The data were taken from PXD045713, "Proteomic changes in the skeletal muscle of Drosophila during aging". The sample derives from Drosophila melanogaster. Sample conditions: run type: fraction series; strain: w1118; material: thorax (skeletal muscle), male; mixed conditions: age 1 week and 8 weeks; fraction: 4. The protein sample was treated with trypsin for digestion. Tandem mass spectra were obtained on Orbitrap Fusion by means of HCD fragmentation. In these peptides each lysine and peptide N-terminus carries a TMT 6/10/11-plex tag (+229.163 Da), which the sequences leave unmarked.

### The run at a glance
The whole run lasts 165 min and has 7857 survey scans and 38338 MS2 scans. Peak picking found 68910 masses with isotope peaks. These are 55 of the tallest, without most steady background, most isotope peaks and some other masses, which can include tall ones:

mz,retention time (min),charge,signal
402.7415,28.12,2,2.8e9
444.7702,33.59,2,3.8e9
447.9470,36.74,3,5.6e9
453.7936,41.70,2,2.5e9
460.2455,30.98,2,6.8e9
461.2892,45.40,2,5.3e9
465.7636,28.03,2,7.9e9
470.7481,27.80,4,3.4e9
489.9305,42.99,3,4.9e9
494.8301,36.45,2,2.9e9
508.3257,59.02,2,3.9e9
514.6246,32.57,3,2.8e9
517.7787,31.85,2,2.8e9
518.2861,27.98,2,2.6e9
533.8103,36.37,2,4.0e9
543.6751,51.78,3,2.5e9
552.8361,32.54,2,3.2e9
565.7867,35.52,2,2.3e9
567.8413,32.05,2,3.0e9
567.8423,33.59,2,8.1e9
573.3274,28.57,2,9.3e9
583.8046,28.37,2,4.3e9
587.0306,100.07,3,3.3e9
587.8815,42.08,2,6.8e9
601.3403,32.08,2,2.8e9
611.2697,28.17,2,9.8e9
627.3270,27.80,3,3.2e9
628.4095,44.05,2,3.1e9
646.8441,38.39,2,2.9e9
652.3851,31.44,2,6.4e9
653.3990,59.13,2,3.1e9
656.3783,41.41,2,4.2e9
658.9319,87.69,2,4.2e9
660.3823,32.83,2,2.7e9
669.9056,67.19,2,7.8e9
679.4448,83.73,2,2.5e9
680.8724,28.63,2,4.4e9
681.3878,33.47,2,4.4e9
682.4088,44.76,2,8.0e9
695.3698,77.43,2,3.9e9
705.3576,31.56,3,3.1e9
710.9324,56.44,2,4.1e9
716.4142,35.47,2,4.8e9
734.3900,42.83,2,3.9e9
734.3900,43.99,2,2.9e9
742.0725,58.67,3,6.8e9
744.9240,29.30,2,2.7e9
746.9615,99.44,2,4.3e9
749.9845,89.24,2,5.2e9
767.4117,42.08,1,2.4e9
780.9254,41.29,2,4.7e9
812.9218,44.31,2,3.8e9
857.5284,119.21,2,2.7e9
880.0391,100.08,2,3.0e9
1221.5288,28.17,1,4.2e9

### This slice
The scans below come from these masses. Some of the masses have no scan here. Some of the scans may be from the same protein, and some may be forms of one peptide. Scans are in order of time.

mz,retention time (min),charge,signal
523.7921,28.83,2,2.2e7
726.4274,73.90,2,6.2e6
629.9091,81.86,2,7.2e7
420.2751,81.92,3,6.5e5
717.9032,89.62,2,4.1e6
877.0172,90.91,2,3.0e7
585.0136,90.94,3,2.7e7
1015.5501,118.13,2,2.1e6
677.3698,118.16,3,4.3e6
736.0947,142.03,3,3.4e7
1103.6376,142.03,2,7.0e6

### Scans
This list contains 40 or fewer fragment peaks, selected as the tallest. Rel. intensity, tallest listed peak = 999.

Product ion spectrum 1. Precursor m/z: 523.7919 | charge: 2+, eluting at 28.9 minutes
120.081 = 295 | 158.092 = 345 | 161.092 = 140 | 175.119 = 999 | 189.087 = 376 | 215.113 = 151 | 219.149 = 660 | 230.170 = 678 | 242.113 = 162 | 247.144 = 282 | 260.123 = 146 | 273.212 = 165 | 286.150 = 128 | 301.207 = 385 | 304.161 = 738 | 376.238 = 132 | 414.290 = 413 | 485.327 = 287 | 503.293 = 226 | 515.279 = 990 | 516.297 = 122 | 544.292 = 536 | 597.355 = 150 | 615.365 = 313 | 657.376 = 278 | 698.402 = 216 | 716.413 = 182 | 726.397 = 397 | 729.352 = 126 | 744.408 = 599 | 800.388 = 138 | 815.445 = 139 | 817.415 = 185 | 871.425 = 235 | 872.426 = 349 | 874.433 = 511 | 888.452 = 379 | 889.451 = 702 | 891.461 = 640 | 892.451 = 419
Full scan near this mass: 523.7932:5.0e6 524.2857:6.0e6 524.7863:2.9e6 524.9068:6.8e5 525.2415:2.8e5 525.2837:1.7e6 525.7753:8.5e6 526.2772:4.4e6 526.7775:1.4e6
Ion assignments: [(175.119, "y1"), (503.293, "y5"), (544.292, "b4"), (657.376, "b5"), (744.408, "b6"), (815.445, "b7"), (158.092, "y1-NH3"), (215.113, "y2-NH3"), (286.150, "y3-NH3"), (726.397, "b6-H2O"), (516.297, "a4"), (716.413, "a6"), (515.279, "parent-NH3^2"), (230.170, "whole tag")]
Assignment: GAGELSAGR (very strong)
From: Uncharacterized protein, isoform A (CT28709, A1Z9V4)

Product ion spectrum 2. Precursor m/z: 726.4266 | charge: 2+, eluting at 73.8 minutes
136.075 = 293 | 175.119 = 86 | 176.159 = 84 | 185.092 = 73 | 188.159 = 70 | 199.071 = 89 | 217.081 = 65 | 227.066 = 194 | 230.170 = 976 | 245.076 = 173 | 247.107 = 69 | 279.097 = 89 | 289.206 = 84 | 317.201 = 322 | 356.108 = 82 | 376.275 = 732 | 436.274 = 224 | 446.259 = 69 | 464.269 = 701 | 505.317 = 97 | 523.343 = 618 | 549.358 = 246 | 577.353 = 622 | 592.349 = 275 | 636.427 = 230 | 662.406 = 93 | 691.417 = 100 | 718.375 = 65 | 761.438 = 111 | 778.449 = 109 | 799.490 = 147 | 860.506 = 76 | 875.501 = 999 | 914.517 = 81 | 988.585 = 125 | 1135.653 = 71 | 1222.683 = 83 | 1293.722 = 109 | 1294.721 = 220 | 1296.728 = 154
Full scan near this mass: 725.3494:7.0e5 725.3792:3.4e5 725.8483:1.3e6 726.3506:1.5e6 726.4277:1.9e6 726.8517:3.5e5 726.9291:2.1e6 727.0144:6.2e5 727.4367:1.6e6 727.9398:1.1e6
Ion assignments: [(376.275, "y1"), (505.317, "y2"), (592.349, "y3"), (691.417, "y4"), (778.449, "y5"), (875.501, "y6"), (988.585, "y7"), (1135.653, "y8"), (317.201, "b1"), (464.269, "b2"), (577.353, "b3"), (761.438, "b5"), (860.506, "b6"), (446.259, "b2-H2O"), (289.206, "a1"), (436.274, "a2"), (549.358, "a3"), (185.092, "int. PS"), (199.071, "int. SE-H2O"), (217.081, "int. SE"), (230.170, "whole tag")]
Assignment: SFLPSVSEK (very strong)
From: Ribosome biogenesis protein BOP1 homolog (CG5033, Q7K0Y1)

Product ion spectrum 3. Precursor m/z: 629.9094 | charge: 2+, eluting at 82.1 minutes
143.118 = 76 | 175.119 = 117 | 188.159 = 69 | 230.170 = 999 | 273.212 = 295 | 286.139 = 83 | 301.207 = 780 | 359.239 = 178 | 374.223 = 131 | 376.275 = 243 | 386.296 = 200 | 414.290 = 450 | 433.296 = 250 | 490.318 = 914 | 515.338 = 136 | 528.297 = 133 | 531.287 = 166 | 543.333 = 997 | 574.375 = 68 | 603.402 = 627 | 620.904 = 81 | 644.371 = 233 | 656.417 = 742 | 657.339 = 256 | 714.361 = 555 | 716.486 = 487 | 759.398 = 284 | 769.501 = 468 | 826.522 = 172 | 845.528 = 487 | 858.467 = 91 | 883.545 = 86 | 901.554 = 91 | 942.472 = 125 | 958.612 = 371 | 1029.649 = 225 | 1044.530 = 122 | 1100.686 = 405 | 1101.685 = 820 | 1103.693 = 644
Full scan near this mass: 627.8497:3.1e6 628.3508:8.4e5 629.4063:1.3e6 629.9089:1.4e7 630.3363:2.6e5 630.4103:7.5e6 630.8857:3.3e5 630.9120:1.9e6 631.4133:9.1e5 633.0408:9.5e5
Ion assignments: [(376.275, "y1"), (433.296, "y2"), (490.318, "y3"), (603.402, "y4"), (716.486, "y5"), (845.528, "y6"), (958.612, "y7"), (301.207, "b1"), (414.290, "b2"), (543.333, "b3"), (656.417, "b4"), (769.501, "b5"), (826.522, "b6"), (883.545, "b7"), (273.212, "a1"), (386.296, "a2"), (515.338, "a3"), (620.904, "parent-H2O^2"), (230.170, "whole tag")]
Assignment: AIELLGGK (very strong)
From: fumarate hydratase (Fum1, Q8SXM1)

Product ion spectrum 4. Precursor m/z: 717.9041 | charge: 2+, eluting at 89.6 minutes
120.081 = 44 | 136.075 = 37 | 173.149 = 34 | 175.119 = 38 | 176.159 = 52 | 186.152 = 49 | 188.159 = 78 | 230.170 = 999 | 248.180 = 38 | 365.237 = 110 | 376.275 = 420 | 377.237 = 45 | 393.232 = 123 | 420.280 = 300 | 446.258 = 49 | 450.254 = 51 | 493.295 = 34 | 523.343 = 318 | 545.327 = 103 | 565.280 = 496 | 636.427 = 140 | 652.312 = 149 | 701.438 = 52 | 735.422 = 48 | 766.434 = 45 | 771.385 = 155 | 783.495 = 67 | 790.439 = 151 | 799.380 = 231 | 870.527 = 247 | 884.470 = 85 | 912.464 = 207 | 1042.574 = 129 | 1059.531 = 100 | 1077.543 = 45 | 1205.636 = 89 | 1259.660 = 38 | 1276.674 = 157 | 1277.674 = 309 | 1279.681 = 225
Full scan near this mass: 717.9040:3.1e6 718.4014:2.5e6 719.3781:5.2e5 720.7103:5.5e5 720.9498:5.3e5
Ion assignments: [(376.275, "y1"), (523.343, "y2"), (636.427, "y3"), (783.495, "y4"), (870.527, "y5"), (1042.574, "y7"), (393.232, "b1"), (450.254, "b2"), (565.280, "b3"), (652.312, "b4"), (799.380, "b5"), (912.464, "b6"), (1059.531, "b7"), (365.237, "a1"), (771.385, "a5"), (884.470, "a6"), (120.081, "immonium F"), (136.075, "immonium Y"), (230.170, "whole tag")]
Assignment: YGDSFLFK (very strong)
From: GH26754p (Q4QPQ4)

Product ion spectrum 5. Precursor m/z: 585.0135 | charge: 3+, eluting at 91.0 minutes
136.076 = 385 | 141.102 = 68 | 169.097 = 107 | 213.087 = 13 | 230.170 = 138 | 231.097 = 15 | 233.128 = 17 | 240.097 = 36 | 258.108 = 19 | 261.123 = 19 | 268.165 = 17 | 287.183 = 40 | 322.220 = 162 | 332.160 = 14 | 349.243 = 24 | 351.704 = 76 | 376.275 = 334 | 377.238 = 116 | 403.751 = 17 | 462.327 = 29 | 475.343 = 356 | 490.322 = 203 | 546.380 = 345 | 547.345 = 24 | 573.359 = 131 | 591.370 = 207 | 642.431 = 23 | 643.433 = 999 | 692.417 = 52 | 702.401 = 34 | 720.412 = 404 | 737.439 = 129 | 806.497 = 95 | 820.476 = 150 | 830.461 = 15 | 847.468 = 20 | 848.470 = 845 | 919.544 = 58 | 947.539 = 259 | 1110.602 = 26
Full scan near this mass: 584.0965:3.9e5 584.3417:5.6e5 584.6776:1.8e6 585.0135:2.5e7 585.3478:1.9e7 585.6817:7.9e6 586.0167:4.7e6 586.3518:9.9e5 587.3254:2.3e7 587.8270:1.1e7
Ion assignments: [(376.275, "y1"), (475.343, "y2"), (546.380, "y3"), (643.433, "y4"), (322.220, "y4^2"), (806.497, "y5"), (403.751, "y5^2"), (377.238, "b1"), (490.322, "b2"), (591.370, "b3"), (720.412, "b4"), (848.470, "b5"), (947.539, "b6"), (1110.602, "b7"), (573.359, "b3-H2O"), (702.401, "b4-H2O"), (830.461, "b5-H2O"), (349.243, "a1"), (462.327, "a2"), (692.417, "a4"), (820.476, "a5"), (919.544, "a6"), (141.102, "int. PA-CO"), (169.097, "int. PA"), (213.087, "int. TE-H2O"), (231.097, "int. TE"), (233.128, "int. YP-CO"), (240.097, "int. EQ-H2O"), (258.108, "int. EQ"), (261.123, "int. YP"), (268.165, "int. PAV"), (332.160, "int. YPA"), (136.076, "immonium Y"), (230.170, "whole tag")]
Assignment: FITEQVYPAVK (very strong)
From: GILT-like protein 1 (GILT1, Q95RA9)

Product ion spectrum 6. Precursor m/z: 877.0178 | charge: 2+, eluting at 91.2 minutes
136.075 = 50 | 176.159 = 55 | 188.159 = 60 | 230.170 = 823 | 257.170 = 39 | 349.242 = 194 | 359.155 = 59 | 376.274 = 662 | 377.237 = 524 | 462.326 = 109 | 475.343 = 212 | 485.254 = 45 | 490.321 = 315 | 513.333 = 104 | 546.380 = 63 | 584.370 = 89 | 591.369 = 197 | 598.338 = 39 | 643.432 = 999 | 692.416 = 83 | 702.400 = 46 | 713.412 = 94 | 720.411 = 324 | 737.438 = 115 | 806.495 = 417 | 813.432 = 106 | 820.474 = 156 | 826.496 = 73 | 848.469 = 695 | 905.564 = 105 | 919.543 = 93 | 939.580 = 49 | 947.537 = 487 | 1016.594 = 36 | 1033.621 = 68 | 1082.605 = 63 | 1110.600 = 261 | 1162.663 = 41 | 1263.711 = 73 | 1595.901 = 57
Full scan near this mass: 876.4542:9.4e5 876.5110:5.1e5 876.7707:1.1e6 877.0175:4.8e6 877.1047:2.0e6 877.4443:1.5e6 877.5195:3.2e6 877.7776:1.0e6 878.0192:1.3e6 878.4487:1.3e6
The same neutral mass as scan 5, in a different charge state and at about the same time. The peaks in common include scan 5's b5, b6, b7, y1, y2, y3, y4 and y5.
Ion assignments: [(376.274, "y1"), (475.343, "y2"), (546.380, "y3"), (643.432, "y4"), (806.495, "y5"), (905.564, "y6"), (1033.621, "y7"), (1162.663, "y8"), (1263.711, "y9"), (377.237, "b1"), (490.321, "b2"), (591.369, "b3"), (720.411, "b4"), (848.469, "b5"), (947.537, "b6"), (1110.600, "b7"), (1016.594, "y7-NH3"), (702.400, "b4-H2O"), (349.242, "a1"), (462.326, "a2"), (692.416, "a4"), (820.474, "a5"), (919.543, "a6"), (1082.605, "a7"), (359.155, "int. TEQ"), (136.075, "immonium Y"), (230.170, "whole tag")]
Assignment: FITEQVYPAVK (very strong)
From: GILT-like protein 1 (GILT1, Q95RA9)

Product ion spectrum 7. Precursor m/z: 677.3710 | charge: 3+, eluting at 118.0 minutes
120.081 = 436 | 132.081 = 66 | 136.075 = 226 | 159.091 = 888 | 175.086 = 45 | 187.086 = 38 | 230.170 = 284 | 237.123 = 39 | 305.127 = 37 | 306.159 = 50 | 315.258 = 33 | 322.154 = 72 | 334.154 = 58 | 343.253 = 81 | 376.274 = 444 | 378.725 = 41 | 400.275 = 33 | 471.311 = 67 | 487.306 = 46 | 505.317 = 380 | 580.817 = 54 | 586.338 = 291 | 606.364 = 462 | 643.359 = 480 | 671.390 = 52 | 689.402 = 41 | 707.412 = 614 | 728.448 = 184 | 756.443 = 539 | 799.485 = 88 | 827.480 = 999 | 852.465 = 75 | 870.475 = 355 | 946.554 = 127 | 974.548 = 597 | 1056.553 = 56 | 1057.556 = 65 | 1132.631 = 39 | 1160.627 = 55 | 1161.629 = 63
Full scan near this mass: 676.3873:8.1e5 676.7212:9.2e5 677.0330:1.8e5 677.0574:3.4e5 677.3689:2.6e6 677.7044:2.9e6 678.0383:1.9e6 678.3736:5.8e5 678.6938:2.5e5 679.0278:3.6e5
Ion assignments: [(376.274, "y1"), (505.317, "y2"), (606.364, "y3"), (707.412, "y4"), (870.475, "y5"), (1056.553, "y6"), (343.253, "b1"), (400.275, "b2"), (471.311, "b3"), (586.338, "b4"), (643.359, "b5"), (756.443, "b6"), (827.480, "b7"), (974.548, "b8"), (1160.627, "b9"), (487.306, "y2-H2O"), (689.402, "y4-H2O"), (852.465, "y5-H2O"), (315.258, "a1"), (728.448, "a6"), (799.485, "a7"), (946.554, "a8"), (1132.631, "a9"), (306.159, "int. FW-CO"), (334.154, "int. FW"), (120.081, "immonium F"), (136.075, "immonium Y"), (159.091, "immonium W"), (230.170, "whole tag"), (1057.556, "y6 iso1"), (1161.629, "b9 iso1")]
Assignment: IGADGLAFWYTTEK (very strong)
From: Ergic53, isoform A (ergic53, Q9V3A8)

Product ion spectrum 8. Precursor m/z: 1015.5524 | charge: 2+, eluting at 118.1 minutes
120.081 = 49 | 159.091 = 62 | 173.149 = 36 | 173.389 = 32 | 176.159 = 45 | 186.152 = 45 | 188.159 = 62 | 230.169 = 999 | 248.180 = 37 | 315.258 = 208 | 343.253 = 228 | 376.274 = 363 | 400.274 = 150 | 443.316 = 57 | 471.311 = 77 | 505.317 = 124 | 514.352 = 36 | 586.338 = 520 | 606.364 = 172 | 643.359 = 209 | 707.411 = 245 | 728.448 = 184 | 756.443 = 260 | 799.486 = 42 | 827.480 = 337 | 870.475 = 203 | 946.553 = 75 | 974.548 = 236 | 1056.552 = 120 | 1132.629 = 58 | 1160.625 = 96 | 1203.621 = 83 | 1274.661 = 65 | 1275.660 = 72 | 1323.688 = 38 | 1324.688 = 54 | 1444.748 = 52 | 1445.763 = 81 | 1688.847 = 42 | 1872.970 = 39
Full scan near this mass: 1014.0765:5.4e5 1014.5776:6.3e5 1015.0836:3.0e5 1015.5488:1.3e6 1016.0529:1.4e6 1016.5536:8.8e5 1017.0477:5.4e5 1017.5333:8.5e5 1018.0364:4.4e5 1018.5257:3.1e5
Same neutral mass as scan 7, at another charge and at about the same time. Recurring here: scan 7's b8, b9, y1, y2, y3, y4, y5 and y6.
Ion assignments: [(376.274, "y1"), (505.317, "y2"), (606.364, "y3"), (707.411, "y4"), (870.475, "y5"), (1056.552, "y6"), (1203.621, "y7"), (1274.661, "y8"), (343.253, "b1"), (400.274, "b2"), (471.311, "b3"), (586.338, "b4"), (643.359, "b5"), (756.443, "b6"), (827.480, "b7"), (974.548, "b8"), (1160.625, "b9"), (1323.688, "b10"), (315.258, "a1"), (443.316, "a3"), (728.448, "a6"), (799.486, "a7"), (946.553, "a8"), (1132.629, "a9"), (120.081, "immonium F"), (159.091, "immonium W"), (230.169, "whole tag"), (1275.660, "y8 iso1"), (1324.688, "b10 iso1")]
Assignment: IGADGLAFWYTTEK (very strong)
From: Ergic53, isoform A (ergic53, Q9V3A8)

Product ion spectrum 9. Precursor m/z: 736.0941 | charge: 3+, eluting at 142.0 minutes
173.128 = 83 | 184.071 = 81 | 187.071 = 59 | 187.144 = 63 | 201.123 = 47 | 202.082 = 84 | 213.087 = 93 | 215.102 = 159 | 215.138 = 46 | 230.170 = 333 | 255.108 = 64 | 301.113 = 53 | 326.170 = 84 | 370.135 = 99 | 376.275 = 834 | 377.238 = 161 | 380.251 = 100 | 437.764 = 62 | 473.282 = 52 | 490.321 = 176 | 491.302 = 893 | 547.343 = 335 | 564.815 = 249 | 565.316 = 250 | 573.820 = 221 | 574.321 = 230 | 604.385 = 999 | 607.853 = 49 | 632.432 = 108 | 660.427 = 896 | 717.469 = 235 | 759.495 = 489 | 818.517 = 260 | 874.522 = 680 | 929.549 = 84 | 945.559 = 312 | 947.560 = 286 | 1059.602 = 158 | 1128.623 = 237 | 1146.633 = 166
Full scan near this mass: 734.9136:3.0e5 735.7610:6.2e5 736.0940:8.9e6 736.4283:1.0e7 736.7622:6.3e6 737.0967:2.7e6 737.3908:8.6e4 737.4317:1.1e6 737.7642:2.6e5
Ion assignments: [(376.275, "y1"), (491.302, "y2"), (604.385, "y3"), (717.469, "y4"), (818.517, "y5"), (947.560, "y6"), (377.238, "b1"), (490.321, "b2"), (547.343, "b3"), (660.427, "b4"), (759.495, "b5"), (874.522, "b6"), (945.559, "b7"), (1059.602, "b8"), (1146.633, "b9"), (929.549, "y6-H2O"), (1128.623, "b9-H2O"), (632.432, "a4"), (173.128, "int. SI-CO"), (184.071, "int. NS-H2O"), (187.071, "int. DA"), (187.144, "int. TL-CO"), (201.123, "int. SI"), (202.082, "int. NS"), (215.102, "int. VD"), (215.138, "int. TL"), (301.113, "int. DAN"), (230.170, "whole tag")]
Assignment: FIGLVDANSIETLIDK (very strong)
From: EG:132E8.3 protein (Dmel\CG3719, O76877)

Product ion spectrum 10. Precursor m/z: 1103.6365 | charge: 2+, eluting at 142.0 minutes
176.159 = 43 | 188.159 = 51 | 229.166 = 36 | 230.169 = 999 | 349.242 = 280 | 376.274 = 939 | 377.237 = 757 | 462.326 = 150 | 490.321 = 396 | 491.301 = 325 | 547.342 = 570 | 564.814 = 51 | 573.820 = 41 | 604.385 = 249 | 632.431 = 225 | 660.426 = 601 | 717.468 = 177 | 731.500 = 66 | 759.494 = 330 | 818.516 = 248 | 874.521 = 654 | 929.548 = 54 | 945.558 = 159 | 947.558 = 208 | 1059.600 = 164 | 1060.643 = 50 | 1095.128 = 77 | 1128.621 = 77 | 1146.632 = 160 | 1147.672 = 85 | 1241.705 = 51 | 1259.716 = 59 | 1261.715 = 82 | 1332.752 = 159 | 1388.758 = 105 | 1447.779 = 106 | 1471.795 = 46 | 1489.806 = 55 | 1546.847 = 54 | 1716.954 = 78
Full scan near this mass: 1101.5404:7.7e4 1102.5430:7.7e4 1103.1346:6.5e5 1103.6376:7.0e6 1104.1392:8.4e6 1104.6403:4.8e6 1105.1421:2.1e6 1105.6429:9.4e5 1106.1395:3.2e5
Same neutral mass as scan 9, in a different charge state and at about the same time. Recurring here: that scan's b8, b9, y1, y2, y3, y4, y5 and y6.
Ion assignments: [(376.274, "y1"), (491.301, "y2"), (604.385, "y3"), (717.468, "y4"), (818.516, "y5"), (947.558, "y6"), (1060.643, "y7"), (1147.672, "y8"), (1261.715, "y9"), (1332.752, "y10"), (1447.779, "y11"), (1546.847, "y12"), (1716.954, "y14"), (377.237, "b1"), (490.321, "b2"), (547.342, "b3"), (660.426, "b4"), (759.494, "b5"), (874.521, "b6"), (945.558, "b7"), (1059.600, "b8"), (1146.632, "b9"), (1259.716, "b10"), (1388.758, "b11"), (1489.806, "b12"), (929.548, "y6-H2O"), (1128.621, "b9-H2O"), (1241.705, "b10-H2O"), (1471.795, "b12-H2O"), (349.242, "a1"), (462.326, "a2"), (632.431, "a4"), (731.500, "a5"), (1095.128, "parent-NH3^2"), (230.169, "whole tag")]
Assignment: FIGLVDANSIETLIDK (very strong)
From: EG:132E8.3 protein (Dmel\CG3719, O76877)

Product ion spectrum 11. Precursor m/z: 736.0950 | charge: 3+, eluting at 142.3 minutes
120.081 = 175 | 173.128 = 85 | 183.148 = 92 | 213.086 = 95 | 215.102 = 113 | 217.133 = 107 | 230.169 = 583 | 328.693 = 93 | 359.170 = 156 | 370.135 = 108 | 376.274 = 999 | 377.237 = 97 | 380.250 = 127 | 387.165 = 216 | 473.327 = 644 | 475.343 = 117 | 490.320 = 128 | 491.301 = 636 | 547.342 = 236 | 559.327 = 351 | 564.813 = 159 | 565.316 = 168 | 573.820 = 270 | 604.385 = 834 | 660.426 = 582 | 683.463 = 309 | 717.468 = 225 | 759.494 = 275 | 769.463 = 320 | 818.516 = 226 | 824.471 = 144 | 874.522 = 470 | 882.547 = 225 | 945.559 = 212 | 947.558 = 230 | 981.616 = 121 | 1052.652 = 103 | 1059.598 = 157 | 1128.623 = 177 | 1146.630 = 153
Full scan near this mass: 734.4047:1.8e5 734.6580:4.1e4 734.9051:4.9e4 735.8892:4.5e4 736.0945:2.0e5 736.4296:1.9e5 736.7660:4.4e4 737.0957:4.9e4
The same precursor as scan 9 and at about the same time. The peaks in common include that scan's b8, b9, y1, y2, y3, y4, y5 and y6.
Ion assignments: [(376.274, "y1"), (491.301, "y2"), (604.385, "y3"), (717.468, "y4"), (818.516, "y5"), (947.558, "y6"), (377.237, "b1"), (490.320, "b2"), (547.342, "b3"), (660.426, "b4"), (759.494, "b5"), (874.522, "b6"), (945.559, "b7"), (1059.598, "b8"), (1146.630, "b9"), (1128.623, "b9-H2O"), (215.102, "int. VD"), (120.081, "immonium F"), (230.169, "whole tag")]
Assignment: FIGLVDANSIETLIDK (very strong)
From: EG:132E8.3 protein (Dmel\CG3719, O76877)

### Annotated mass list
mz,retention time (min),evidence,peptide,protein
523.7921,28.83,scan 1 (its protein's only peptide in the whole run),GAGELSAGR,"Uncharacterized protein, isoform A (A1Z9V4) (rests on one peptide)"
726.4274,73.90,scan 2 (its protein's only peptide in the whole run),SFLPSVSEK,CG5033 (rests on one peptide)
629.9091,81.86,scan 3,AIELLGGK,Fum1
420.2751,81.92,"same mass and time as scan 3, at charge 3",AIELLGGK,Fum1
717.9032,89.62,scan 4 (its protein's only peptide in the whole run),YGDSFLFK,GH26754p (Q4QPQ4) (rests on one peptide)
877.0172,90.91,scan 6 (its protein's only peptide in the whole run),FITEQVYPAVK,GILT1 (rests on one peptide)
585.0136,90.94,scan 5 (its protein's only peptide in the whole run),FITEQVYPAVK,GILT1 (rests on one peptide)
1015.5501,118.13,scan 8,IGADGLAFWYTTEK,ergic53
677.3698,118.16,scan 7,IGADGLAFWYTTEK,ergic53
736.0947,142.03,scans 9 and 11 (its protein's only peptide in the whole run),FIGLVDANSIETLIDK,EG:132E8.3 protein (O76877) (rests on one peptide)
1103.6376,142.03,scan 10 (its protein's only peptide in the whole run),FIGLVDANSIETLIDK,EG:132E8.3 protein (O76877) (rests on one peptide)